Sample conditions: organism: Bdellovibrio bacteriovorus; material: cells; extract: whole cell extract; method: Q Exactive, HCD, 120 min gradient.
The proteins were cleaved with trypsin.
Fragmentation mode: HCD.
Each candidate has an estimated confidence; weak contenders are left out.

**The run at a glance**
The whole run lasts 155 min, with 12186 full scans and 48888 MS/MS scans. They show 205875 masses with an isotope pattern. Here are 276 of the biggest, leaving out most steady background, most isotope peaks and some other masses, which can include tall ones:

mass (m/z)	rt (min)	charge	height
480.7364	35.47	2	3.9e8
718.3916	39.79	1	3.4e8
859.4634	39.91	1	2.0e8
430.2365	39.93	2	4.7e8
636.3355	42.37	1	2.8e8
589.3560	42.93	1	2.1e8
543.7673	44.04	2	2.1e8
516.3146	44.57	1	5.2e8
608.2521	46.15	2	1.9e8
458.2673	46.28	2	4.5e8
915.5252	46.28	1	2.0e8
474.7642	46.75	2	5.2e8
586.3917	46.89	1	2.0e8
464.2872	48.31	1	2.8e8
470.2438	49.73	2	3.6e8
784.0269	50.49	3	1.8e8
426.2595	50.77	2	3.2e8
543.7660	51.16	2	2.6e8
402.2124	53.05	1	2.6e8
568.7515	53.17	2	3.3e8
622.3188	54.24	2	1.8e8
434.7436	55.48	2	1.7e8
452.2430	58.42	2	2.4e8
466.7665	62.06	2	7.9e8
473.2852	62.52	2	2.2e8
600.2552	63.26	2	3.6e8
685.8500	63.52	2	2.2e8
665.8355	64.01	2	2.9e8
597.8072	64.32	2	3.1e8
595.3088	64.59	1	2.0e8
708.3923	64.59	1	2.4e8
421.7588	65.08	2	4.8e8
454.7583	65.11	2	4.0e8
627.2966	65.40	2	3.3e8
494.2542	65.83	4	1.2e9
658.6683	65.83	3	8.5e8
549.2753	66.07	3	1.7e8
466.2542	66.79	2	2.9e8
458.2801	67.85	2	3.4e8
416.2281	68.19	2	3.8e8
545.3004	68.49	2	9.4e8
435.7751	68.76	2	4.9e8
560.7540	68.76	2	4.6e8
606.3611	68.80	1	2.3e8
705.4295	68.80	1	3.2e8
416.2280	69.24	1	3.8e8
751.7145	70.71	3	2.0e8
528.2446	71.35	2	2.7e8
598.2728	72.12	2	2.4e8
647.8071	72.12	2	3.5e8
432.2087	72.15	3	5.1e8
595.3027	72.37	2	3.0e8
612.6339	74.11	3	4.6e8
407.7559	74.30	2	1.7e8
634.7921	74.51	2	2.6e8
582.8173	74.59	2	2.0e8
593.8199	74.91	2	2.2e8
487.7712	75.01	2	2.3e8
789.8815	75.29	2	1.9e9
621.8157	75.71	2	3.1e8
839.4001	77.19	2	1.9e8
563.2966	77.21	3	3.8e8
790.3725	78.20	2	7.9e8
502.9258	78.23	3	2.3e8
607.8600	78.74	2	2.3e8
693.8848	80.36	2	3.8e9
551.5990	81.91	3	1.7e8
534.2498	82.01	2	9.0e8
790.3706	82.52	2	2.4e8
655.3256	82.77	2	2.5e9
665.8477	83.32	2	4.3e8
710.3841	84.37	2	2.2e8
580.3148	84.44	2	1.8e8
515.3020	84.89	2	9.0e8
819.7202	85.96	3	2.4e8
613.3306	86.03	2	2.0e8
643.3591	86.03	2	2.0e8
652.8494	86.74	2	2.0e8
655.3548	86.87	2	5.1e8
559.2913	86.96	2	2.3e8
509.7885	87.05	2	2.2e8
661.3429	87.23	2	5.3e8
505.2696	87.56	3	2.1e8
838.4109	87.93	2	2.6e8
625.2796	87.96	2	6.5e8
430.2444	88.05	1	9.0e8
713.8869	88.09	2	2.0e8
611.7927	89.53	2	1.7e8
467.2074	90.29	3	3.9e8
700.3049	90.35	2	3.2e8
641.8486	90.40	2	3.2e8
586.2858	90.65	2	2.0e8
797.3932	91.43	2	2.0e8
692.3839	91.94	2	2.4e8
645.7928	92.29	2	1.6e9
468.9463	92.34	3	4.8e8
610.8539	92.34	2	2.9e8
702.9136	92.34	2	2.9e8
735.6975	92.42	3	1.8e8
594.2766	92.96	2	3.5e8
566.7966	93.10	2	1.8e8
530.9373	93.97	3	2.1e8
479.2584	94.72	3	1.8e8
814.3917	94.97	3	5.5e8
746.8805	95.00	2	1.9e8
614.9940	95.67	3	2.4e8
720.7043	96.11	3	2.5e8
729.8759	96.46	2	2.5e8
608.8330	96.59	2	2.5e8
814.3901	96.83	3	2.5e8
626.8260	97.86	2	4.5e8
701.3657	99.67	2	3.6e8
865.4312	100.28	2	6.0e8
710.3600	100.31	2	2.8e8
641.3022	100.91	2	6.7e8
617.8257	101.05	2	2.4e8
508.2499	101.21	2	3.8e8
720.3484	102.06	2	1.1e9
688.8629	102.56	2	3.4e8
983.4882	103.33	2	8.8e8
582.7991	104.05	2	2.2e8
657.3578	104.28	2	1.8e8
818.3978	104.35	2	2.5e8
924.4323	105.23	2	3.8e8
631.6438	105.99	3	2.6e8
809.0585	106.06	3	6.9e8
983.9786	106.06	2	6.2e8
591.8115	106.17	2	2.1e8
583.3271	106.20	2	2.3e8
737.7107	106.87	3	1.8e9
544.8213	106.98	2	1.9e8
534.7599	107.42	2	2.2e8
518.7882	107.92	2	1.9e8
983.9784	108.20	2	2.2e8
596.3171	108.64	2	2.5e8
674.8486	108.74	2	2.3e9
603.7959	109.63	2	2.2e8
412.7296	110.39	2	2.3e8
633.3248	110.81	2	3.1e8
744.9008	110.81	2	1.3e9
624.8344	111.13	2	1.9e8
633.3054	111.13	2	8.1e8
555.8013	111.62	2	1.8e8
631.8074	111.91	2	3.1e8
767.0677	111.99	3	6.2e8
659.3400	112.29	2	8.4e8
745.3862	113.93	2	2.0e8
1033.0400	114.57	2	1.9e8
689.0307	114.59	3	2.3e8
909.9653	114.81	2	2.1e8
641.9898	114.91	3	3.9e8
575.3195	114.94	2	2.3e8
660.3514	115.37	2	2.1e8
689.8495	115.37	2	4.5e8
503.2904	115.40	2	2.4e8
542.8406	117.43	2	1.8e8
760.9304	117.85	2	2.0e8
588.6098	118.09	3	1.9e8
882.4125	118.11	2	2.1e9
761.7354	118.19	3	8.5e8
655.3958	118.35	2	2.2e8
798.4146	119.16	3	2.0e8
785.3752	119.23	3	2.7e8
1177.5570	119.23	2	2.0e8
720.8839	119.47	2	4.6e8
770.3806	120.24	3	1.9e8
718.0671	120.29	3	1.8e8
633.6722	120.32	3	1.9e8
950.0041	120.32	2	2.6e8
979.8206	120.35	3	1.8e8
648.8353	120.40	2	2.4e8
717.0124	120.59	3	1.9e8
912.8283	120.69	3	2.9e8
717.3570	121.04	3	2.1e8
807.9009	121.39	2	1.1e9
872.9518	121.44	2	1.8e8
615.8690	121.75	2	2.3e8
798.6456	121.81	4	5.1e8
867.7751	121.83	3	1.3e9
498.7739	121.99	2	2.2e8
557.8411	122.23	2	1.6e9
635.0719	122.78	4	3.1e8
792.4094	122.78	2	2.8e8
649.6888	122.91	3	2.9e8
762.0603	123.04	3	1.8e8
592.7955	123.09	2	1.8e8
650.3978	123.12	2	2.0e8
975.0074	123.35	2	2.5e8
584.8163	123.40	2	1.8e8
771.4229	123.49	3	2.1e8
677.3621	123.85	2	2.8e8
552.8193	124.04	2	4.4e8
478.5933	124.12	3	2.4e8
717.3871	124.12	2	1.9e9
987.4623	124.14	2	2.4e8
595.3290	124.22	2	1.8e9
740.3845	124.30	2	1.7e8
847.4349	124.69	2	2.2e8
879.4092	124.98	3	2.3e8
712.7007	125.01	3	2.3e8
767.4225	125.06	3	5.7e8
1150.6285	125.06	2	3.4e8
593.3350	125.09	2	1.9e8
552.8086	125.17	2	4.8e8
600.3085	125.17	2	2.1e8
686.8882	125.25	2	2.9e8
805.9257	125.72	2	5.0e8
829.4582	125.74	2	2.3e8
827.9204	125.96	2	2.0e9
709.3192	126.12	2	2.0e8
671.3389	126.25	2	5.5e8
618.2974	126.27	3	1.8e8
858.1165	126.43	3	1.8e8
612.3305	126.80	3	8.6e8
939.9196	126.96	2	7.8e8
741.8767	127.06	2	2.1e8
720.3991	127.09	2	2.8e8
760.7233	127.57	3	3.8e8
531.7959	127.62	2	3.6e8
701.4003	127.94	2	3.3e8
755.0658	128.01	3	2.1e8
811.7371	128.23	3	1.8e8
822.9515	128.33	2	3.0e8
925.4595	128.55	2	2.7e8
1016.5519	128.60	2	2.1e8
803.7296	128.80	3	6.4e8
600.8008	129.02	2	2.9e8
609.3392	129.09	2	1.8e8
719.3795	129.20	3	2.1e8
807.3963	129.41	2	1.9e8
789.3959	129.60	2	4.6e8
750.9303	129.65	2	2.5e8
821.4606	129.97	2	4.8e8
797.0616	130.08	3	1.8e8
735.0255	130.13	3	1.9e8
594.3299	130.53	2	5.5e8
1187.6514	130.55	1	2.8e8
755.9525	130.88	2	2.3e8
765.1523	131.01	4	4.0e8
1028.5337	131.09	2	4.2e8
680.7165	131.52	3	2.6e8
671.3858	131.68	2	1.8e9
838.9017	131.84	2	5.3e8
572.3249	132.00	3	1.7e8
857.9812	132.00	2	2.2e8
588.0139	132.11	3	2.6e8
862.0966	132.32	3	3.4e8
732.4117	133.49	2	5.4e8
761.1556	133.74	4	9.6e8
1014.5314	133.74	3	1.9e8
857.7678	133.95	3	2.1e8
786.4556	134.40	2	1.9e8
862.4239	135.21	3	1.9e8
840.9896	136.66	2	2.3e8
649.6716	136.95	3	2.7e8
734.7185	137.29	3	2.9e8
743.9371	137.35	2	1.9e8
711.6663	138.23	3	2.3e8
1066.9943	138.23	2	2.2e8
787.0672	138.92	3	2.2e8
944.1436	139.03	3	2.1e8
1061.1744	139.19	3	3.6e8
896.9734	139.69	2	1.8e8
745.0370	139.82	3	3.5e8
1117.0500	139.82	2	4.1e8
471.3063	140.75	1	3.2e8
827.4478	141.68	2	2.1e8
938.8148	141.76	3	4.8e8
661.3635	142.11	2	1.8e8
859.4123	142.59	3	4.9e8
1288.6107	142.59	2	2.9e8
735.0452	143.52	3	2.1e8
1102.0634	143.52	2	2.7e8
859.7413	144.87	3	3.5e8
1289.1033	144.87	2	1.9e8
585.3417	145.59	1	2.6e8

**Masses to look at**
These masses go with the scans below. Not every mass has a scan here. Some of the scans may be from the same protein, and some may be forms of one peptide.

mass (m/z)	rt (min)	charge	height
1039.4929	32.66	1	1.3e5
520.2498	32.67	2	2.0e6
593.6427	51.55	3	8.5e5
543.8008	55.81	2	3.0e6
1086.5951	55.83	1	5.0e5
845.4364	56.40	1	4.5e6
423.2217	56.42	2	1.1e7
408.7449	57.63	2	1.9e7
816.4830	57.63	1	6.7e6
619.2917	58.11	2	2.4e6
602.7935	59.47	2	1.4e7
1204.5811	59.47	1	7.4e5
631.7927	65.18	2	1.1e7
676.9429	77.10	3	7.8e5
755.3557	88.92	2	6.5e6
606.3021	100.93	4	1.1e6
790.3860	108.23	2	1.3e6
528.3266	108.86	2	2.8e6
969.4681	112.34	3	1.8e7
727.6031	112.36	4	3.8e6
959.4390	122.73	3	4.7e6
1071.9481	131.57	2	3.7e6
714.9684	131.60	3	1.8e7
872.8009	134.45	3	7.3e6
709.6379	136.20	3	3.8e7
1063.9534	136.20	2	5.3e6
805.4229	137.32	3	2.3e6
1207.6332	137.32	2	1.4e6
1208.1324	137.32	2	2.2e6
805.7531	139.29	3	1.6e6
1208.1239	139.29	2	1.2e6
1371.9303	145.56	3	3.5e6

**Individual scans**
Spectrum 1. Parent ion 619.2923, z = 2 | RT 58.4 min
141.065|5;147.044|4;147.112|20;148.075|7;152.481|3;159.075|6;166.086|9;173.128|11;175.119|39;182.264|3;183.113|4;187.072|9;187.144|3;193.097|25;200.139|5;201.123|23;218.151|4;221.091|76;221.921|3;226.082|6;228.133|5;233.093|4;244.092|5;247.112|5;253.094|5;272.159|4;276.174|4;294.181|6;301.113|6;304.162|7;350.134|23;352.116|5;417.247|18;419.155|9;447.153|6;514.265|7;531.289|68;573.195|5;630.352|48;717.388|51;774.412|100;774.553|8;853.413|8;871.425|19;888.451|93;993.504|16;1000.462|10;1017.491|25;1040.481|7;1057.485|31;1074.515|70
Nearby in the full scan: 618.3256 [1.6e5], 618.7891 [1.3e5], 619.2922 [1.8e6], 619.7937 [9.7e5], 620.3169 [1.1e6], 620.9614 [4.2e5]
Marked peaks: 774.412 = y7, 888.451 = y8, 221.091 = b2, 1074.515 = y10, 531.289 = y4, 717.388 = y6, 630.352 = y5, 175.119 = y1, 1057.485 = y10-NH3, 1017.491 = y9, 193.097 = a2, 350.134 = b3, 871.425 = y8-NH3, 417.247 = y3, 1000.462 = y9-NH3, 187.072 = internal GE, 514.265 = y4-NH3, 304.162 = y2, 447.153 = b4-NH3, 301.113 = internal GEN, 226.082 = internal EN-H2O, 159.075 = internal GE-CO, 244.092 = internal EN, 228.133 = internal NL, 200.139 = internal NL-CO
Proposed peptide: YGENGSVNLER (0.99)
Protein: Uncharacterized protein (Bd3697, Q6MH60)

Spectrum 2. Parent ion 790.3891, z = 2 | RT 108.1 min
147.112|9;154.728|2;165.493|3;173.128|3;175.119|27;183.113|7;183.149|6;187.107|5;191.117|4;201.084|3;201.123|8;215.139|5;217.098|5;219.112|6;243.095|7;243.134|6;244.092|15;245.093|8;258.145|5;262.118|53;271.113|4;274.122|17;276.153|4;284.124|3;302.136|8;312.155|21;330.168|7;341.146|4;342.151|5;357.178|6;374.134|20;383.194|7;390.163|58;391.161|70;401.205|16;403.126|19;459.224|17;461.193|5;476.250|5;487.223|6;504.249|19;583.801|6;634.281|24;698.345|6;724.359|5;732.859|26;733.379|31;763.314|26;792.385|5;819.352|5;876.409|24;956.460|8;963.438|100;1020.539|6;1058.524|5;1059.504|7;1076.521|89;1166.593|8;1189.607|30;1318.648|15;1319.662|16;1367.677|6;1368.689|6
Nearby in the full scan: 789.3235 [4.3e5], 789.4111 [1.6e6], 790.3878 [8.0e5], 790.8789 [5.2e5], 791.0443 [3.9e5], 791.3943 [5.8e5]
Marked peaks: 963.438 = y8, 1076.521 = y9, 391.161 = b3, 262.118 = b2, 1189.607 = y10, 175.119 = y1, 763.314 = y6, 634.281 = y5, 876.409 = y7, 312.155 = internal SLE-H2O, 374.134 = b3-NH3, 504.249 = b4, 1319.662 = y11 M+1, 244.092 = internal NE, 1318.648 = y11, 201.123 = internal LS, 245.093 = b2-NH3, 1059.504 = y9-NH3, 330.168 = internal SLE, 183.113 = internal LS-H2O, 487.223 = b4-NH3, 243.134 = internal EI, 357.178 = internal NEI, 215.139 = internal EI-CO, 476.250 = a4, 173.128 = internal LS-CO
Proposed peptide: FNEILSLETNEDR (0.90)
Protein: Uncharacterized protein (Bd3697, Q6MH60)

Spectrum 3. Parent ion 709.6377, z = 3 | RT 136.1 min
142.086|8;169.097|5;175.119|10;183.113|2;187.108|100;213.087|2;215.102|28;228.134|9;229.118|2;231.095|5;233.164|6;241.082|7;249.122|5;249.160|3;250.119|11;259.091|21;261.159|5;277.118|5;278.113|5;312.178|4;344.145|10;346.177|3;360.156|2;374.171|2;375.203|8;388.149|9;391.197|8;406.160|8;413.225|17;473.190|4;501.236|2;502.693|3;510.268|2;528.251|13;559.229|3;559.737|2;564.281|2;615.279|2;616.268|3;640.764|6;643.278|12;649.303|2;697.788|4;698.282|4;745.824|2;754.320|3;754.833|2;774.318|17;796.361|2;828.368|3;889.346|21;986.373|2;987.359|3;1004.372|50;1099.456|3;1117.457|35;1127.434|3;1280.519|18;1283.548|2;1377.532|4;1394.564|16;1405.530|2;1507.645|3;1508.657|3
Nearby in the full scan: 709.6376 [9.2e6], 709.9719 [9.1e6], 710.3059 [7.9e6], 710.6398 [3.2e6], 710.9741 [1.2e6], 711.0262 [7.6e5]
Marked peaks: 187.108 = a2, 1004.372 = y8, 1117.457 = y9, 215.102 = b2, 259.091 = internal EE, 889.346 = y7, 1280.519 = y10, 413.225 = y3, 774.318 = y6, 1394.564 = y11, 528.251 = y4, 643.278 = y5, 250.119 = internal NY-CO, 344.145 = b3, 175.119 = y1, 228.134 = internal LN, 388.149 = internal EEF-H2O, 375.203 = internal FLN, 406.160 = internal EEF, 391.197 = internal LNY, 241.082 = internal EE-H2O, 233.164 = internal FL-CO, 640.764 = y10++, 278.113 = internal NY, 261.159 = internal FL, 249.122 = internal EF-CO, 277.118 = internal EF, 231.095 = internal EE-CO, 473.190 = b4, 312.178 = y2, 697.788 = y11++, 1377.532 = y11-NH3, 559.229 = y9++, 754.320 = y12++, 502.693 = y8++, 1508.657 = y12 M+1, 1507.645 = y12, 1099.456 = y9-H2O, 229.118 = internal VE
Proposed peptide: DVEEFLNYLDDMDDTHR (0.99)
Protein: Probable transcriptional regulatory protein Bd1964 (Bd1964, P62033)

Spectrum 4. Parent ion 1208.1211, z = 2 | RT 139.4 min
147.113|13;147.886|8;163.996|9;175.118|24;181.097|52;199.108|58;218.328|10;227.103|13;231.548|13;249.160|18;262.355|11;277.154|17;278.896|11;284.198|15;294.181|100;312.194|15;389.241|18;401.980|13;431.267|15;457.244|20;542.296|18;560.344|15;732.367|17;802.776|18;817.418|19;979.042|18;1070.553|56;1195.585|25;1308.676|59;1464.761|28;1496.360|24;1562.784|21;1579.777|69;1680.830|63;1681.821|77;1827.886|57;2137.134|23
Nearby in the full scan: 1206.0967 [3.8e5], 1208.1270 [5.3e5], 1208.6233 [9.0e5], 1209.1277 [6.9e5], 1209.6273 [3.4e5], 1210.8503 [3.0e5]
Marked peaks: 294.181 = internal LPT-H2O, 1681.821 = y15 M+1, 1579.777 = y14, 1680.830 = y15, 1308.676 = y11, 199.108 = internal PT, 1827.886 = y16, 181.097 = internal PT-H2O, 1464.761 = y13, 1195.585 = y10, 1562.784 = y14-NH3, 457.244 = b4-H2O, 249.160 = a2, 389.241 = y3, 277.154 = b2, 732.367 = y6, 312.194 = internal LPT, 147.113 = y1
Proposed peptide: YLPTIFTN[Deamidated]GVITTNFDEVLEK (0.99)
Protein: Uncharacterized protein (Bd3697, Q6MH60)

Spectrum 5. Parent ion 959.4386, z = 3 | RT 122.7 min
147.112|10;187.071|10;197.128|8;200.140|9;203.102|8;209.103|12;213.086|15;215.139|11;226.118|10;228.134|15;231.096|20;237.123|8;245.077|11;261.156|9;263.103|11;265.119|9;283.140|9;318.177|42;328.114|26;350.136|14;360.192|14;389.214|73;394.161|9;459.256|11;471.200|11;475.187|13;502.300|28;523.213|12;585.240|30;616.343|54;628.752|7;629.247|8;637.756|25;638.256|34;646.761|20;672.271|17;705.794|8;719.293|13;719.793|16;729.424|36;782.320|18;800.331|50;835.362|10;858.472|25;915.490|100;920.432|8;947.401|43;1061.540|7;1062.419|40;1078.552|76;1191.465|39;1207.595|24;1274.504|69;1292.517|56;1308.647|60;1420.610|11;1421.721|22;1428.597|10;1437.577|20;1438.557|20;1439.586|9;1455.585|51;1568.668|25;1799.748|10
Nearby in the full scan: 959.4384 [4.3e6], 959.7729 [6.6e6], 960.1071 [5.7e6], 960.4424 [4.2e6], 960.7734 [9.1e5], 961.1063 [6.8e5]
Marked peaks: 915.490 = y9, 1078.552 = y10, 389.214 = y4, 1274.504 = b11-H2O, 1308.647 = y12, 1292.517 = b11, 616.343 = y6, 1455.585 = b12, 800.331 = b7, 947.401 = b8, 318.177 = y3, 1062.419 = b9, 1191.465 = b10, 729.424 = y7, 638.256 = b11-NH3++, 585.240 = b5, 502.300 = y5, 1568.668 = b13, 858.472 = y8, 637.756 = b11-H2O++, 1207.595 = y11, 1421.721 = y13, 1438.557 = b12-NH3, 231.096 = internal ET, 646.761 = b11++, 1437.577 = b12-H2O, 782.320 = b7-H2O, 672.271 = b6, 719.793 = b12-H2O++ M+1, 228.134 = internal IN, 213.086 = internal ET-H2O, 350.136 = internal EYG, 719.293 = b12-H2O++, 209.103 = b2, 215.139 = internal IT, 245.077 = internal DE, 263.103 = internal DF, 471.200 = b4, 187.071 = internal AD, 147.112 = y1, 835.362 = b14++, 265.119 = internal TY, 261.156 = y2, 394.161 = internal ETY, 200.140 = internal IN-CO, 237.123 = internal TY-CO, 197.128 = internal IT-H2O, 203.102 = internal ET-CO, 1061.540 = y10-NH3
Proposed peptide: HADFNSQFDETYITEYGEINIAGNK (0.99)
Protein: Uncharacterized protein (Bd3697, Q6MH60)

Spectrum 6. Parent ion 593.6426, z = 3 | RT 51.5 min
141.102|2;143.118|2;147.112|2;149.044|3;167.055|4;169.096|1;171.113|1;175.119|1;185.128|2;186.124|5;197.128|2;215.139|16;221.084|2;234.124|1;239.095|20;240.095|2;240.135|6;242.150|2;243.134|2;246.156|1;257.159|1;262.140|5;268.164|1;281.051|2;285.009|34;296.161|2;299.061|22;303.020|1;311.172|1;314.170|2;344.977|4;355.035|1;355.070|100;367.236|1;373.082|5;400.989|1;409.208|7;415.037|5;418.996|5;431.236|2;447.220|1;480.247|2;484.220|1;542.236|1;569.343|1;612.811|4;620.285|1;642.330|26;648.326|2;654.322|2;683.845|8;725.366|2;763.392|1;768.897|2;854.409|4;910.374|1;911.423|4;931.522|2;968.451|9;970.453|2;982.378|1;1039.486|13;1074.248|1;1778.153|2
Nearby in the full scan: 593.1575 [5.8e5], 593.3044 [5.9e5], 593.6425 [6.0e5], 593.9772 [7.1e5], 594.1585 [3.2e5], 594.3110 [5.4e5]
Marked peaks: 642.330 = y6, 215.139 = a2, 1039.486 = y11, 968.451 = y10, 683.845 = y14++, 612.811 = y12++, 911.423 = y9, 854.409 = y8, 314.170 = b3, 296.161 = b3-H2O, 243.134 = b2, 242.150 = internal AVA, 768.897 = y16++, 648.326 = y13++, 431.236 = y4, 246.156 = y2, 447.220 = y9-H2O++, 175.119 = y1
Proposed peptide: EIAVAAK[Carbamidomethyl]AGGPDPNANAR (0.90)
Protein: Probable transcriptional regulatory protein Bd1964 (Bd1964, P62033)

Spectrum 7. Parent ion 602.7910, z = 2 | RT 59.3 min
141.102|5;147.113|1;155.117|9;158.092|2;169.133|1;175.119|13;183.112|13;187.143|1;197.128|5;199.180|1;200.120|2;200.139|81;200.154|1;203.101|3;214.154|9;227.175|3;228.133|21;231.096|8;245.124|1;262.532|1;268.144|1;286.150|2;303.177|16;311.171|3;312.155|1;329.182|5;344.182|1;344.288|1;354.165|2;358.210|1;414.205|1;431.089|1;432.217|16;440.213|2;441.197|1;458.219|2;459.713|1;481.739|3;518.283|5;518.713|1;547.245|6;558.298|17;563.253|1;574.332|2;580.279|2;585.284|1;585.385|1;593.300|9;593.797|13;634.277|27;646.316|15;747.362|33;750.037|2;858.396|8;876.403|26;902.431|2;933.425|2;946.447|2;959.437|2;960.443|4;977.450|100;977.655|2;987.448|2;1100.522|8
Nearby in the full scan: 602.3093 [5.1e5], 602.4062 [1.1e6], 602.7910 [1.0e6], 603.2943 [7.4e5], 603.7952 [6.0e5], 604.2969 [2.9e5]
Marked peaks: 977.450 = y8, 200.139 = a2, 747.362 = y6, 634.277 = y5, 876.403 = y7, 228.133 = b2, 303.177 = y2, 432.217 = y3, 175.119 = y1, 231.096 = internal TE, 858.396 = y7-H2O, 547.245 = y4, 329.182 = b3, 311.171 = b3-H2O, 203.101 = internal TE-CO, 158.092 = y1-NH3, 440.213 = b4-H2O, 286.150 = y2-NH3, 959.437 = y8-H2O, 458.219 = b4, 344.182 = internal ITE, 414.205 = y3-H2O, 441.197 = b4-NH3, 312.155 = b3-NH3
Proposed peptide: NITELSDEQR (0.90)
Protein: Probable transcriptional regulatory protein Bd1964 (Bd1964, P62033)

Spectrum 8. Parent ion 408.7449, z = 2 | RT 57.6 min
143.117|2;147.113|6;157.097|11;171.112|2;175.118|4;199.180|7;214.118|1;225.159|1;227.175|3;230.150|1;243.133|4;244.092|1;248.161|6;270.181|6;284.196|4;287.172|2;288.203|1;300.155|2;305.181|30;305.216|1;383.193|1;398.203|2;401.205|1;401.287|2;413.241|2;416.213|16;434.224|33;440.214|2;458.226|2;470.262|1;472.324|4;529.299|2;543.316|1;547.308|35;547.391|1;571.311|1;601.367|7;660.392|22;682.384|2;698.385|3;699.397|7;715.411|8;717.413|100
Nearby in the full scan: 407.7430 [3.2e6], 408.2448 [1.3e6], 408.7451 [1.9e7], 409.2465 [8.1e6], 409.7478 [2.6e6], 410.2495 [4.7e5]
Marked peaks: 717.413 = y7, 547.308 = y5, 434.224 = y4, 305.181 = y3, 660.392 = y6, 416.213 = y4-H2O, 157.097 = b2, 699.397 = y7-H2O, 199.180 = internal LI-CO, 147.113 = y1, 248.161 = y2, 270.181 = b3, 243.133 = internal IE, 284.196 = internal GLI, 227.175 = internal LI, 143.117 = internal GL-CO, 300.155 = internal IEG, 287.172 = y3-H2O, 529.299 = y5-H2O, 171.112 = internal GL, 413.241 = internal GLIE, 230.150 = y2-H2O, 401.205 = internal IEGT
Proposed peptide: VGLIEGTK (0.99)
Protein: Probable transcriptional regulatory protein Bd1964 (Bd1964, P62033)

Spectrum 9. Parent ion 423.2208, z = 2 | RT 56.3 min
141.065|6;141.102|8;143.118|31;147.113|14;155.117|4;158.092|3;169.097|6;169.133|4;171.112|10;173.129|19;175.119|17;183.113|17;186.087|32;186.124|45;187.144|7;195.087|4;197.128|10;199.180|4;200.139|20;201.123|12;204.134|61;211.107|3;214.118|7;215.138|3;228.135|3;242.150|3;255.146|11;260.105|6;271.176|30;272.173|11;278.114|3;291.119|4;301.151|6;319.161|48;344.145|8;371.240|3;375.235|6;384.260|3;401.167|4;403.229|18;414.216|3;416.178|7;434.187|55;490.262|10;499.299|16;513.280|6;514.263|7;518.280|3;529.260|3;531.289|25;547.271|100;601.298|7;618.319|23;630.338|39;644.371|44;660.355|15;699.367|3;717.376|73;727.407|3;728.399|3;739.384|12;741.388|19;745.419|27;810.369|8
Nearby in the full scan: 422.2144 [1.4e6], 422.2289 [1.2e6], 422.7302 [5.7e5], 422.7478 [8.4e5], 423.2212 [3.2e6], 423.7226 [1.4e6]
Marked peaks: 547.271 = y5, 717.376 = y7, 204.134 = y2, 434.187 = y4, 319.161 = y3, 186.124 = y2-H2O, 186.087 = b3, 143.118 = internal GL-CO, 660.355 = y6, 147.113 = y1, 171.112 = internal GL, 344.145 = internal LDD, 416.178 = y4-H2O, 301.151 = y3-H2O, 401.167 = internal LDDG, 699.367 = y7-H2O, 242.150 = internal AGL, 158.092 = a3, 414.216 = parent-H2O++, 529.260 = y5-H2O
Proposed peptide: GAGLLDDGK (0.99)
Protein: Probable transcriptional regulatory protein Bd1964 (Bd1964, P62033)

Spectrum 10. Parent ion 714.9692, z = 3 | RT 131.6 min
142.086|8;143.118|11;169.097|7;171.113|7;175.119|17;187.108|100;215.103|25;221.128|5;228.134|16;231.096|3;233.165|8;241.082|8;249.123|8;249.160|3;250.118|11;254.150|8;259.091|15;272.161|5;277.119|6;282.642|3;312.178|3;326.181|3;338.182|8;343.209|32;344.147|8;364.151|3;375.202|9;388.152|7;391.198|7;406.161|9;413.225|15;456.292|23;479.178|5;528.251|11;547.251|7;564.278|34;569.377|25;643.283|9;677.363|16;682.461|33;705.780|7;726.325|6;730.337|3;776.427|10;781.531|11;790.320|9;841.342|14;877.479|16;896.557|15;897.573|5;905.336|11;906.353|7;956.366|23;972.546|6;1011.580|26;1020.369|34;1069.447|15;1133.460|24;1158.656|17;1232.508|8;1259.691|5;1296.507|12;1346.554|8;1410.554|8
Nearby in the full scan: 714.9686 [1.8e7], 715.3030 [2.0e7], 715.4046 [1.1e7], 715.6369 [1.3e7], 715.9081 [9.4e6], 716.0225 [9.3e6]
Compared with scan 3, the neutral mass is about 15.99 Da heavier. The peaks in common include that scan's b2, b3, y1, y2, y3, y4 and y5. Shifted by that mass: that scan's y6 to 790.320, y7 to 905.336, y8 to 1020.369, y9 to 1133.460, y10 to 1296.507.
Marked peaks: 187.108 = a2, 1020.369 = y8, 215.103 = b2, 1133.460 = y9, 956.366 = y8-CH4SO, 175.119 = y1, 413.225 = y3, 841.342 = y7-CH4SO, 1296.507 = y10, 528.251 = y4, 905.336 = y7, 643.283 = y5, 790.320 = y6, 406.161 = internal EEF, 375.202 = internal FLN, 344.147 = b3, 1410.554 = y11, 1346.554 = y11-CH4SO, 388.152 = internal EEF-H2O, 705.780 = y11++, 391.198 = internal LNY, 312.178 = y2
Proposed peptide: DVEEFLNYLDDM[Oxidation]DDTHR (0.99)
Protein: Probable transcriptional regulatory protein Bd1964 (Bd1964, P62033)
Probably co-isolated: GLTFDDVLIIPAR (2+, m/z 715.41): 171.113 = b2, 272.161 = b3, 343.209 = y3, 456.292 = y4, 569.377 = y5, 682.461 = y6, 781.531 = y7, 896.557 = y8, 1011.580 = y9, 1158.656 = y10, 1259.691 = y11

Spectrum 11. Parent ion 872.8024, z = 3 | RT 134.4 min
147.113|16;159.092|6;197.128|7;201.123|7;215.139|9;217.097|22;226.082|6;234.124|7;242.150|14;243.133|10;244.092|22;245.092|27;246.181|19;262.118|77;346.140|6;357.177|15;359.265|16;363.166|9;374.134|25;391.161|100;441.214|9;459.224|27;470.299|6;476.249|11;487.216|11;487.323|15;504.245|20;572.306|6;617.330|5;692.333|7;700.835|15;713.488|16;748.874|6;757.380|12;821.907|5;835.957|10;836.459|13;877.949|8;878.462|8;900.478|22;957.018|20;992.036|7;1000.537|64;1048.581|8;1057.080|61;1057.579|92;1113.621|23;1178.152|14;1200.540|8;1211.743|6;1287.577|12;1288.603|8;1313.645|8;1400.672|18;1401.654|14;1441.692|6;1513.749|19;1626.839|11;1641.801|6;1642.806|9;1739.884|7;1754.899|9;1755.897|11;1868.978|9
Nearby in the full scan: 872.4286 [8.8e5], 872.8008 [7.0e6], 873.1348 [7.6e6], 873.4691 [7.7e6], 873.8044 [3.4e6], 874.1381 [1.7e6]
Compared with scan 2, this peptide measures about 1036.62 Da heavier. Recurring here: that scan's b2, b3 and b4. Moved by the same mass: scan 2's y1 to 1211.743 (y10 here).
Marked peaks: 391.161 = b3, 1057.579 = y18++ M+1, 262.118 = b2, 1000.537 = y17++, 1057.080 = y18++, 245.092 = b2-NH3, 374.134 = b3-NH3, 1113.621 = y19++, 244.092 = internal NE, 900.478 = y15++, 504.245 = b4, 957.018 = y16++, 246.181 = y2, 147.113 = y1, 359.265 = y3, 713.488 = y6, 357.177 = internal NEI, 487.323 = y4, 242.150 = internal IQ, 1178.152 = y20++, 836.459 = y14++ M+1, 487.216 = b4-NH3, 476.249 = a4, 835.957 = y14++, 243.133 = internal EI, 363.166 = a3, 215.139 = internal EI-CO, 201.123 = internal LS, 234.124 = a2, 470.299 = y4-NH3, 226.082 = internal NE-H2O, 1211.743 = y10, 617.330 = b5
Proposed peptide: FNEILSLETNEDRINDLIQLVK (0.99)
Protein: Uncharacterized protein (Bd3697, Q6MH60)

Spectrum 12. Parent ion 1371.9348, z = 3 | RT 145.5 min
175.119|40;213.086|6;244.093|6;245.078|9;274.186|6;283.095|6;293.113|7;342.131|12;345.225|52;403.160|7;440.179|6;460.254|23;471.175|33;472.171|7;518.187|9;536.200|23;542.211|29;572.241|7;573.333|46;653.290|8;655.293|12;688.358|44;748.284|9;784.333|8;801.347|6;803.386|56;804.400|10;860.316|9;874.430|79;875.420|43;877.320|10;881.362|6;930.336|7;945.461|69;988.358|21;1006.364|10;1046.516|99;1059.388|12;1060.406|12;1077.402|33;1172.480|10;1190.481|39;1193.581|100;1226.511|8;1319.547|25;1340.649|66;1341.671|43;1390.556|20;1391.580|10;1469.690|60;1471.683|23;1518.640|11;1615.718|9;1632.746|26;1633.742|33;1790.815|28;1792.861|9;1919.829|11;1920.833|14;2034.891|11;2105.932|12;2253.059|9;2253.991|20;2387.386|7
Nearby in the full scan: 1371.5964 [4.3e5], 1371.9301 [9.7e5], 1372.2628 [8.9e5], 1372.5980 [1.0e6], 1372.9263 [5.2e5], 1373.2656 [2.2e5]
Marked peaks: 1193.581 = y11, 1046.516 = y10, 874.430 = y8, 945.461 = y9, 1340.649 = y12, 1469.690 = y13, 803.386 = y7, 345.225 = y3, 573.333 = y5, 688.358 = y6, 175.119 = y1, 1190.481 = b11, 1077.402 = b10, 1633.742 = y14 M+1, 471.175 = internal PDEE, 542.211 = internal PDEEA, 1790.815 = y16, 1632.746 = y14, 1319.547 = b12, 536.200 = b5, 460.254 = y4, 988.358 = b9-H2O, 1390.556 = b13, 1920.833 = y17 M+1, 342.131 = internal PDE, 1059.388 = b10-H2O, 655.293 = internal PDEEAI, 2105.932 = y19, 1518.640 = b15, 2034.891 = y18, 1919.829 = y17, 877.320 = b8, 1006.364 = b9, 1172.480 = b11-H2O, 1615.718 = y14-NH3, 245.078 = internal DE, 748.284 = b7, 518.187 = b5-H2O, 293.113 = internal YE, 403.160 = b4-H2O, 274.186 = y2, 440.179 = internal YEF, 244.093 = internal NE, 213.086 = internal DP
Proposed peptide: EGSFDPDEEAIEAGANEVFADEGTYEFFTAADDLDAVR via the M+1 peak (0.95)
Protein: Probable transcriptional regulatory protein Bd1964 (Bd1964, P62033)

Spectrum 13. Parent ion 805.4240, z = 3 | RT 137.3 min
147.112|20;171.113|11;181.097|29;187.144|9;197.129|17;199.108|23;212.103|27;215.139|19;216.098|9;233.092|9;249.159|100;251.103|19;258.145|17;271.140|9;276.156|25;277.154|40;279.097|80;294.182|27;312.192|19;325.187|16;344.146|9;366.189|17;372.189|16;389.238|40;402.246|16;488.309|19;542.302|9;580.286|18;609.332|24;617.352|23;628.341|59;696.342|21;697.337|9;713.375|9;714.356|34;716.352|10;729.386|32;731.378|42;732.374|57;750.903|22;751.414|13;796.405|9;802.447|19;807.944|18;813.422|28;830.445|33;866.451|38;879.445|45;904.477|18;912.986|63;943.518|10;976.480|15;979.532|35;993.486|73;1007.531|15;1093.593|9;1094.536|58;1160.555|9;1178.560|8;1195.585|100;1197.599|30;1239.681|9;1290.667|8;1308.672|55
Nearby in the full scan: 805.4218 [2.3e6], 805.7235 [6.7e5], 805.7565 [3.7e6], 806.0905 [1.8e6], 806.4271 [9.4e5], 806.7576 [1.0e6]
Compared with scan 4, the neutral mass is about 0.98 Da lighter. Shared peaks include that scan's b2, y1, y3, y6, y10 and y11.
Marked peaks: 1195.585 = y10, 249.159 = a2, 993.486 = y8, 1094.536 = y9, 732.374 = y6, 1308.672 = y11, 879.445 = y7, 277.154 = b2, 389.238 = y3, 714.356 = y6-H2O, 181.097 = internal PT-H2O, 294.182 = internal LPT-H2O, 276.156 = y2, 199.108 = internal PT, 617.352 = y5, 147.112 = y1, 215.139 = internal TI, 312.192 = internal LPT, 488.309 = y4, 258.145 = y2-H2O, 197.129 = internal TI-H2O, 372.189 = internal TNGV, 1007.531 = b9, 171.113 = internal PT-CO, 216.098 = internal TN, 713.375 = y19+++, 271.140 = internal NGV, 344.146 = internal DEV, 187.144 = internal TI-CO, 1290.667 = y11-H2O, 1178.560 = y10-NH3
Proposed peptide: YLPTIFTNGVITTNFDEVLEK (0.99)
Protein: Uncharacterized protein (Bd3697, Q6MH60)

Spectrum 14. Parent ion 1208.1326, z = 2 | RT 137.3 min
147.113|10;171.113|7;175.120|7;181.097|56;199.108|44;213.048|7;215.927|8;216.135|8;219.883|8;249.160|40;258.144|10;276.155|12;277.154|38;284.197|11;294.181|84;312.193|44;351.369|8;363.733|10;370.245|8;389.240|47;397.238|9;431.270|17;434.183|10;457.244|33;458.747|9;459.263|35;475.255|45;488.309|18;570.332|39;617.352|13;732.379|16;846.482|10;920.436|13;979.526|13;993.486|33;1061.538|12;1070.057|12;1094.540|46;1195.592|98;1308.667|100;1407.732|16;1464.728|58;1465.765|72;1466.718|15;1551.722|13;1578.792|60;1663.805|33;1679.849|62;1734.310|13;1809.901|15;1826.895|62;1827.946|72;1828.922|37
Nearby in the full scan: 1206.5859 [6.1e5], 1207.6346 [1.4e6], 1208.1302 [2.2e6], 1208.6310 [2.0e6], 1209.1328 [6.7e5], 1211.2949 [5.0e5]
Marked peaks: 1308.667 = y11, 1195.592 = y10, 294.181 = internal LPT-H2O, 1826.895 = y16, 1679.849 = y15, 1578.792 = y14, 181.097 = internal PT-H2O, 389.240 = y3, 1094.540 = y9, 475.255 = b4, 312.193 = internal LPT, 199.108 = internal PT, 249.160 = a2, 570.332 = b5-H2O, 277.154 = b2, 459.263 = internal PTIF, 993.486 = y8, 457.244 = b4-H2O, 488.309 = y4, 732.379 = y6, 1407.732 = y12, 1809.901 = y16-NH3, 617.352 = y5, 276.155 = y2, 258.144 = y2-H2O, 147.113 = y1, 171.113 = internal PT-CO
Proposed peptide: YLPTIFTNGVITTNFDEVLEK via the M+1 peak (0.99)
Protein: Uncharacterized protein (Bd3697, Q6MH60)

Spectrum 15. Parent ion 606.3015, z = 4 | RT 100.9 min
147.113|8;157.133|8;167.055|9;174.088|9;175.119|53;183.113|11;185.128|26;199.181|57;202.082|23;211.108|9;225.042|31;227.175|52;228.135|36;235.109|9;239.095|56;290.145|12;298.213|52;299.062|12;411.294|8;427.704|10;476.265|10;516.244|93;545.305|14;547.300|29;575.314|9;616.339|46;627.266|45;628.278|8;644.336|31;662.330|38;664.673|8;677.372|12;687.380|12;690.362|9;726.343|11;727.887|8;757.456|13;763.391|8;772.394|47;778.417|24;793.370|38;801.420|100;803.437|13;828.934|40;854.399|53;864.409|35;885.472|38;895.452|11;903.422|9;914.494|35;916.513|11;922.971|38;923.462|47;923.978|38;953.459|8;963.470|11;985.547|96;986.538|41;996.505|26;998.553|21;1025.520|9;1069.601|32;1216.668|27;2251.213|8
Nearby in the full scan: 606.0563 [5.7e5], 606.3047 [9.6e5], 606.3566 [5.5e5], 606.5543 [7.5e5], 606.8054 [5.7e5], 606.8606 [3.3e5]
Marked peaks: 516.244 = y4, 175.119 = y1, 298.213 = internal AIL, 772.394 = y6, 828.934 = y14++, 885.472 = y7, 922.971 = y16++, 228.135 = b2, 1069.601 = y9, 644.336 = y5, 1216.668 = y10, 996.505 = y17++, 778.417 = y13++, 998.553 = y8, 677.372 = y11++, 290.145 = y2, 211.108 = b2-NH3, 727.887 = y12++, 664.673 = y17+++
Proposed peptide: INSDFGMTTTHFAILQKPEDR via the M+1 peak (0.99)
Protein: Uncharacterized protein (Bd3697, Q6MH60)

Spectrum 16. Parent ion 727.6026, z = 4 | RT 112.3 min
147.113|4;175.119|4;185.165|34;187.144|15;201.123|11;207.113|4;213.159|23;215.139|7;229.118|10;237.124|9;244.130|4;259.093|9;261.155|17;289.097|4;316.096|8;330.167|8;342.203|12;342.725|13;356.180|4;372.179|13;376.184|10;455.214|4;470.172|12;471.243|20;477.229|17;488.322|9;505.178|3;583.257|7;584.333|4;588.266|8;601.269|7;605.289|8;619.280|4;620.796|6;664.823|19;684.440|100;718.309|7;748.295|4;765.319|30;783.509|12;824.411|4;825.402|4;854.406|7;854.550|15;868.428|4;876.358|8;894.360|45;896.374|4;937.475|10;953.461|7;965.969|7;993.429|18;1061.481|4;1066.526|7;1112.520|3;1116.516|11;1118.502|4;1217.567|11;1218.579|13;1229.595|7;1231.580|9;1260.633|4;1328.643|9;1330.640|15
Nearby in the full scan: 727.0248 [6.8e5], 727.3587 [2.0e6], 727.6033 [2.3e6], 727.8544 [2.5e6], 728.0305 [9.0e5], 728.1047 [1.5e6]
Marked peaks: 894.360 = y7, 185.165 = a2, 765.319 = y6, 213.159 = b2, 471.243 = b4, 993.429 = y8, 477.229 = y4, 261.155 = y2, 372.179 = internal IEE, 1218.579 = y22++, 342.203 = b3, 376.184 = y3, 876.358 = y7-H2O, 605.289 = y5, 588.266 = y5-NH3, 584.333 = b5, 748.295 = y6-NH3, 147.113 = y1, 244.130 = y2-NH3
Proposed peptide: VIEELTYEGYGPHGVGVIVEC[Carbamidomethyl]QTDNK via the M+1 peak (0.75) / VIEEITYEGYGPHGVGVIVEC[Carbamidomethyl]QTDNK via the M+1 peak (0.15)
I/L variants: identical fragment masses.
Protein: Probable transcriptional regulatory protein Bd1964 (Bd1964, P62033)

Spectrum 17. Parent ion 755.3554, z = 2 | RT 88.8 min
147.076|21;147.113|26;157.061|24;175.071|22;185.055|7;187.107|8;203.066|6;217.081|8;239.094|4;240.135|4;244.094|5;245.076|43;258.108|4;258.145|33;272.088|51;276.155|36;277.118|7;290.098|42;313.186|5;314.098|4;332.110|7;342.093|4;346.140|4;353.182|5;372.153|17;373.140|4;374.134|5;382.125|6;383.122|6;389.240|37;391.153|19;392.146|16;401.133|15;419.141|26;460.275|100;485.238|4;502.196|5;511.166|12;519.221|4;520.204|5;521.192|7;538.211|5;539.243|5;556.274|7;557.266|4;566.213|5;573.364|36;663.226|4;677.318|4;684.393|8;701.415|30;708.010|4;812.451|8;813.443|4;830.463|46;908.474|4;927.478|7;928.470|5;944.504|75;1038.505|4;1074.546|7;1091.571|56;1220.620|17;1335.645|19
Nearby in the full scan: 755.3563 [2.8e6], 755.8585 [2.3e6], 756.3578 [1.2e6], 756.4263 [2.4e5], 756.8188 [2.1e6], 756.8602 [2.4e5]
Marked peaks: 460.275 = y4, 944.504 = y8, 1091.571 = y9, 272.088 = b3-H2O, 830.463 = y7, 245.076 = internal DE, 290.098 = b3, 389.240 = y3, 573.364 = y5, 276.155 = y2, 258.145 = y2-H2O, 701.415 = y6, 419.141 = b4, 147.113 = y1, 157.061 = b2-H2O, 175.071 = b2, 147.076 = a2, 1335.645 = y11, 372.153 = internal NEQ, 1220.620 = y10, 392.146 = internal DEF, 401.133 = b4-H2O, 812.451 = y7-H2O, 217.081 = internal DE-CO, 684.393 = y6-NH3, 927.478 = y8-NH3, 332.110 = internal SDE, 1074.546 = y9-NH3, 277.118 = internal EF, 185.055 = internal SD-H2O, 203.066 = internal SD, 566.213 = b5, 520.204 = internal EFNE, 313.186 = internal QIA, 538.211 = a5, 244.094 = internal NE, 374.134 = internal DEF-H2O, 663.226 = b6-NH3, 813.443 = y7-NH3, 485.238 = internal NEQI, 258.108 = internal EQ, 314.098 = internal SDE-H2O, 519.221 = internal FNEQ
Proposed peptide: SSDEFNEQIALEK (0.99)
Protein: Uncharacterized protein (Bd3697, Q6MH60)

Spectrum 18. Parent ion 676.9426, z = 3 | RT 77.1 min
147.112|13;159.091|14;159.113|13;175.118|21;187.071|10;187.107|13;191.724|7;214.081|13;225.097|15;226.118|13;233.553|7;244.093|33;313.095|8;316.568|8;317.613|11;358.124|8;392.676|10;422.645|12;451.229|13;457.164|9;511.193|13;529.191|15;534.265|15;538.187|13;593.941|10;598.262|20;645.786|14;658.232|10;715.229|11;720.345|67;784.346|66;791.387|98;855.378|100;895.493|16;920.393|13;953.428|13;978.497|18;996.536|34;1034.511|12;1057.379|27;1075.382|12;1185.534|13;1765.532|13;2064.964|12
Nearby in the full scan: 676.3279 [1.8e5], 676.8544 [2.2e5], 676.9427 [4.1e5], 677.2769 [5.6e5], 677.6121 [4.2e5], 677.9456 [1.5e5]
Marked peaks: 855.378 = y6, 720.345 = y5-CH4SO, 784.346 = y5, 1057.379 = b11-H2O, 175.118 = y1, 598.262 = y4, 529.191 = b11-H2O++, 225.097 = b2, 534.265 = y4-CH4SO, 159.091 = W immonium, 1185.534 = y10, 159.113 = internal SV-CO, 451.229 = y3, 187.107 = internal SV, 226.118 = y3++, 511.193 = b5, 538.187 = b11++, 1075.382 = b11, 422.645 = b8++, 187.071 = internal GE, 392.676 = y5++, 658.232 = b6, 457.164 = b9-H2O++, 358.124 = b7++
Proposed peptide: SHDGNM[Oxidation]GESGSVAWM[Oxidation]FER (0.99)
Protein: Probable transcriptional regulatory protein Bd1964 (Bd1964, P62033)

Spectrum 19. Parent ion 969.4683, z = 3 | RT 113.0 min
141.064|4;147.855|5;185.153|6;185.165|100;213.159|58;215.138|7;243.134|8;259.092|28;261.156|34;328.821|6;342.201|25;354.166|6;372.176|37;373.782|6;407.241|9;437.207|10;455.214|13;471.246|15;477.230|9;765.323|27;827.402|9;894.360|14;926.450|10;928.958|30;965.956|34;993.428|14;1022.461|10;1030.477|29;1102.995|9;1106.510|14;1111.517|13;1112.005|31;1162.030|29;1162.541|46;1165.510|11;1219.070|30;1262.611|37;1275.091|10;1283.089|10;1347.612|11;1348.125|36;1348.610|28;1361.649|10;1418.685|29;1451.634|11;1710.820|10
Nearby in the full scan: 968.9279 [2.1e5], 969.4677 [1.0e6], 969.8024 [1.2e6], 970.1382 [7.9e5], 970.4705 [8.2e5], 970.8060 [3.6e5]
Marked peaks: 185.165 = a2, 213.159 = b2, 1162.541 = y21++ M+1, 372.176 = internal IEE, 1262.611 = y11, 261.156 = y2, 1418.685 = y13, 1162.030 = y21++, 259.092 = internal EE, 765.323 = y6, 342.201 = b3, 471.246 = b4, 1106.510 = y9, 894.360 = y7, 993.428 = y8, 1111.517 = y20++, 1347.612 = y24++, 1361.649 = y12, 1283.089 = y23++, 1102.995 = y20-NH3++, 477.230 = y4, 243.134 = internal IE, 215.138 = internal LT, 354.166 = internal IEE-H2O
Proposed peptide: VIEELTYEGYGPHGVGVIVEC[Carbamidomethyl]QTDNK (0.70) / VIEEITYEGYGPHGVGVIVEC[Carbamidomethyl]QTDNK (0.25)
I/L variants: identical fragment masses.
Protein: Probable transcriptional regulatory protein Bd1964 (Bd1964, P62033)

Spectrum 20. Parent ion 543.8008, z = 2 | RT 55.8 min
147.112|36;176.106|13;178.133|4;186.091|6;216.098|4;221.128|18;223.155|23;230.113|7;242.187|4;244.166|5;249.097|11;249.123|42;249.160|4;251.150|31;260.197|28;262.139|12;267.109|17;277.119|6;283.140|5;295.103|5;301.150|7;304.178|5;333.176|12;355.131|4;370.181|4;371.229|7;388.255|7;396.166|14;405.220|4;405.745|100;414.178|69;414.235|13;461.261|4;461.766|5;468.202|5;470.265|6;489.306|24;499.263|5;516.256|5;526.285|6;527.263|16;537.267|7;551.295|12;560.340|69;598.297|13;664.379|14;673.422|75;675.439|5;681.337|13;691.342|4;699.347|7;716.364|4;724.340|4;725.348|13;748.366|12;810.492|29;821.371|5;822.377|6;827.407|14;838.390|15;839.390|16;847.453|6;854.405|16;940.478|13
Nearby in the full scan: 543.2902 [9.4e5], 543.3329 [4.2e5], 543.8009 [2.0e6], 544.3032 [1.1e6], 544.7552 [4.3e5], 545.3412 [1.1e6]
Marked peaks: 405.745 = y7++, 673.422 = y6, 414.178 = b3, 560.340 = y5, 249.123 = a2, 147.112 = y1, 251.150 = internal HL, 810.492 = y7, 260.197 = y2, 489.306 = y4, 223.155 = internal HL-CO, 267.109 = internal EH, 527.263 = b4, 827.407 = b7, 396.166 = b3-H2O, 414.235 = internal LATQ, 598.297 = b5, 940.478 = b8, 681.337 = b6-H2O, 249.097 = internal EH-H2O, 230.113 = internal TQ, 371.229 = y3-NH3, 388.255 = y3, 301.150 = internal ATQ, 699.347 = b6, 470.265 = y8++, 277.119 = b2, 283.140 = internal ATQ-H2O, 461.766 = y8-H2O++ M+1, 499.263 = a4, 461.261 = y8-H2O++, 242.187 = y2-H2O
Proposed peptide: FEHLATQLK (0.99)
Protein: Uncharacterized protein (Bd3697, Q6MH60)

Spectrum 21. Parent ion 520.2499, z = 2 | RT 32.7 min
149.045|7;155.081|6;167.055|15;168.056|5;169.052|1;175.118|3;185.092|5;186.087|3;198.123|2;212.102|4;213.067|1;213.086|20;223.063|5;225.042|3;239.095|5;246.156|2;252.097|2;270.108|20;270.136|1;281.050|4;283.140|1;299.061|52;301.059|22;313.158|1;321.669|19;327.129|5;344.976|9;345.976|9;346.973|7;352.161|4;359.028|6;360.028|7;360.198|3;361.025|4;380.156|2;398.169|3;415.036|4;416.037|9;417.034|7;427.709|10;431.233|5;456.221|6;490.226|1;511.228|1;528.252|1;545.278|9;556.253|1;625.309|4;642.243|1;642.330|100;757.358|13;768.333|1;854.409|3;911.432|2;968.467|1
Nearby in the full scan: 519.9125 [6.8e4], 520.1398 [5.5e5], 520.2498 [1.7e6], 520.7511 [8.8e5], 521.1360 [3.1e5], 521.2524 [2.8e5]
Compared with scan 6, the neutral mass is about 739.42 Da lighter. The peaks in common include scan 6's y1, y2, y4, y6, y8 and y9.
Marked peaks: 642.330 = y6, 270.108 = internal GPD, 213.086 = internal PD, 321.669 = y6++, 757.358 = y7, 427.709 = y8++, 545.278 = y5, 456.221 = y9++, 155.081 = internal GP, 431.233 = y4, 327.129 = internal DPN, 185.092 = internal PD-CO, 625.309 = y6-NH3, 212.102 = internal PN, 186.087 = b3, 175.118 = y1, 398.169 = b5, 854.409 = y8, 360.198 = y3, 246.156 = y2, 380.156 = b5-H2O, 911.432 = y9, 528.252 = y5-NH3, 283.140 = b4, 313.158 = y6-NH3++
Proposed peptide: AGGPDPNANAR (0.99)
Protein: Probable transcriptional regulatory protein Bd1964 (Bd1964, P62033)

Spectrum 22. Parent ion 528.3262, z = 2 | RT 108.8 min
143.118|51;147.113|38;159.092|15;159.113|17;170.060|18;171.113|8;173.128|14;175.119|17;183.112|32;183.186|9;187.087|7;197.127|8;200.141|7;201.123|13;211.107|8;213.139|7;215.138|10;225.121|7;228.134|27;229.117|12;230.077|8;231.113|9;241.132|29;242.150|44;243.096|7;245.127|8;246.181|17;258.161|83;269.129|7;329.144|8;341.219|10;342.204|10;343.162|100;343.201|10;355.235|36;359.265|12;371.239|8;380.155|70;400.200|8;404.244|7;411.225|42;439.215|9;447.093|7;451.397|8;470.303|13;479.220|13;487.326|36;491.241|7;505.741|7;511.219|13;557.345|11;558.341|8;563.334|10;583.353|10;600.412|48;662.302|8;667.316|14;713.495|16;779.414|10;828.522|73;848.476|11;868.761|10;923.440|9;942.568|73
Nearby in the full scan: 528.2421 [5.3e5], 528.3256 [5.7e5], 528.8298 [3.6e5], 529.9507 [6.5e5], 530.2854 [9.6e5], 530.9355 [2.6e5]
Against scan 11, the neutral mass is about 1560.75 Da lighter. Shared peaks include scan 11's y1, y2, y3, y4 and y6.
Marked peaks: 343.162 = b3, 828.522 = y7, 942.568 = y8, 600.412 = y5, 147.113 = y1, 487.326 = y4, 355.235 = internal LIQ, 228.134 = b2, 246.181 = y2, 713.495 = y6, 470.303 = y4-NH3, 359.265 = y3, 341.219 = internal QLV, 342.204 = internal DLI, 439.215 = b4-NH3, 211.107 = b2-NH3, 200.141 = a2
Proposed peptide: INDLIQLVK (0.99)
Protein: Uncharacterized protein (Bd3697, Q6MH60)

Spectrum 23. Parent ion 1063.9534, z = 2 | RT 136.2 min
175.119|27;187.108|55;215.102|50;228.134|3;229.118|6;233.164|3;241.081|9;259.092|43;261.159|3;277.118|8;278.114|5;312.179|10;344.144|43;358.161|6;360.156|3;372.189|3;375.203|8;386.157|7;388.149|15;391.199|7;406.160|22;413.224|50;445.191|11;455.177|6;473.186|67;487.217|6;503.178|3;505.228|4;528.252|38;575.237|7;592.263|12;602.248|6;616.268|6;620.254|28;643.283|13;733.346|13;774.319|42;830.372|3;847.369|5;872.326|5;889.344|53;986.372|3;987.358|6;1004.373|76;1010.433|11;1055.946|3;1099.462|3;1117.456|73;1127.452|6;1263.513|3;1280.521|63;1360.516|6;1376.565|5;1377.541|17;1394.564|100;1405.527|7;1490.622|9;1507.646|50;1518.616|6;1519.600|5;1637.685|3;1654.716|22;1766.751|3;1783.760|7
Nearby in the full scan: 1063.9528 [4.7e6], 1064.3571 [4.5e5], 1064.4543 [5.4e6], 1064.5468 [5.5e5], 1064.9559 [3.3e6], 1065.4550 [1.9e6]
The same neutral mass as scan 3, at another charge and at about the same time. Shared peaks include that scan's y5, y6, y7, y8, y9, y10, y11 and y12.
Marked peaks: 1394.564 = y11, 1004.373 = y8, 1117.456 = y9, 473.186 = b4, 1280.521 = y10, 187.108 = a2, 889.344 = y7, 1507.646 = y12, 215.102 = b2, 413.224 = y3, 259.092 = internal EE, 344.144 = b3, 774.319 = y6, 528.252 = y4, 620.254 = b5, 175.119 = y1, 406.160 = internal EEF, 1654.716 = y13, 1377.541 = y11-NH3, 388.149 = internal EEF-H2O, 643.283 = y5, 733.346 = b6, 592.263 = a5, 445.191 = a4, 312.179 = y2, 241.081 = internal EE-H2O, 1490.622 = y12-NH3, 375.203 = internal FLN, 277.118 = internal EF, 1783.760 = y14, 391.199 = internal LNY, 229.118 = internal VE, 602.248 = b5-H2O, 455.177 = b4-H2O, 358.161 = internal VEE, 278.114 = internal NY, 872.326 = y7-NH3, 505.228 = internal VEEF, 233.164 = internal FL-CO, 228.134 = internal LN, 261.159 = internal FL, 1637.685 = y13-NH3
Proposed peptide: DVEEFLNYLDDMDDTHR (0.99)
Protein: Probable transcriptional regulatory protein Bd1964 (Bd1964, P62033)

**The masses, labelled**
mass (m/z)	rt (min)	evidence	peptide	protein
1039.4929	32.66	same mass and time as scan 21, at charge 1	AGGPDPNANAR	Bd1964
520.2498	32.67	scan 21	AGGPDPNANAR	Bd1964
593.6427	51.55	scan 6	EIAVAAK[Carbamidomethyl]AGGPDPNANAR	Bd1964
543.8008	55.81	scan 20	FEHLATQLK	Uncharacterized protein (Q6MH60)
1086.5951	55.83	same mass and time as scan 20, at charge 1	FEHLATQLK	Uncharacterized protein (Q6MH60)
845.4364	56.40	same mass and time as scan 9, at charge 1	GAGLLDDGK	Bd1964
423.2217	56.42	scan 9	GAGLLDDGK	Bd1964
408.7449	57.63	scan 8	VGLIEGTK	Bd1964
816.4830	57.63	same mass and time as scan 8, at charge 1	VGLIEGTK	Bd1964
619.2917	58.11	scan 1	YGENGSVNLER	Uncharacterized protein (Q6MH60)
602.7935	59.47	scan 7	NITELSDEQR	Bd1964
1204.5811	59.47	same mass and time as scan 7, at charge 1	NITELSDEQR	Bd1964
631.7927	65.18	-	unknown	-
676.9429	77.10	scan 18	SHDGNM[Oxidation]GESGSVAWM[Oxidation]FER	Bd1964
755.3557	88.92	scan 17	SSDEFNEQIALEK	Uncharacterized protein (Q6MH60)
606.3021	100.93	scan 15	INSDFGMTTTHFAILQKPEDR via the M+1 peak	Uncharacterized protein (Q6MH60)
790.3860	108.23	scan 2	FNEILSLETNEDR	Uncharacterized protein (Q6MH60)
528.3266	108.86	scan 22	INDLIQLVK	Uncharacterized protein (Q6MH60)
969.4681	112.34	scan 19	VIEELTYEGYGPHGVGVIVEC[Carbamidomethyl]QTDNK (I or L uncertain)	Bd1964
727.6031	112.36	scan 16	VIEELTYEGYGPHGVGVIVEC[Carbamidomethyl]QTDNK via the M+1 peak (I or L uncertain)	Bd1964
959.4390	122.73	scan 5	HADFNSQFDETYITEYGEINIAGNK	Uncharacterized protein (Q6MH60)
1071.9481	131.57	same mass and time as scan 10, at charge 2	DVEEFLNYLDDM[Oxidation]DDTHR	Bd1964
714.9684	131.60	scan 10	DVEEFLNYLDDM[Oxidation]DDTHR	Bd1964
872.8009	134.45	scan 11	FNEILSLETNEDRINDLIQLVK	Uncharacterized protein (Q6MH60)
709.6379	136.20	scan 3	DVEEFLNYLDDMDDTHR	Bd1964
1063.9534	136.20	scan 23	DVEEFLNYLDDMDDTHR	Bd1964
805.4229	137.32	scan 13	YLPTIFTNGVITTNFDEVLEK	Uncharacterized protein (Q6MH60)
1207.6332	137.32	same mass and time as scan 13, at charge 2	YLPTIFTNGVITTNFDEVLEK	Uncharacterized protein (Q6MH60)
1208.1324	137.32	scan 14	YLPTIFTNGVITTNFDEVLEK via the M+1 peak	Uncharacterized protein (Q6MH60)
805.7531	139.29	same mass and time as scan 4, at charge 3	YLPTIFTN[Deamidated]GVITTNFDEVLEK	Uncharacterized protein (Q6MH60)
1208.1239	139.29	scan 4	YLPTIFTN[Deamidated]GVITTNFDEVLEK	Uncharacterized protein (Q6MH60)
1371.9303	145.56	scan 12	EGSFDPDEEAIEAGANEVFADEGTYEFFTAADDLDAVR via the M+1 peak	Bd1964

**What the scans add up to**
- Scans 1, 2, 4, 5, 11, 13, 14, 15, 17, 20 and 22: 9 peptides of Uncharacterized protein (Bd3697, Q6MH60). These scans cover residues 33-54, 61-85, 112-133, 217-237, 288-298 and 332-352 of its 395 residues.
- Scans 3, 6, 7, 8, 9, 10, 12, 16, 18, 19, 21 and 23: 9 peptides of Probable transcriptional regulatory protein Bd1964 (Bd1964, P62033). These scans cover residues 27-44, 69-103, 116-179, 200-209 and 211-227 of its 232 residues.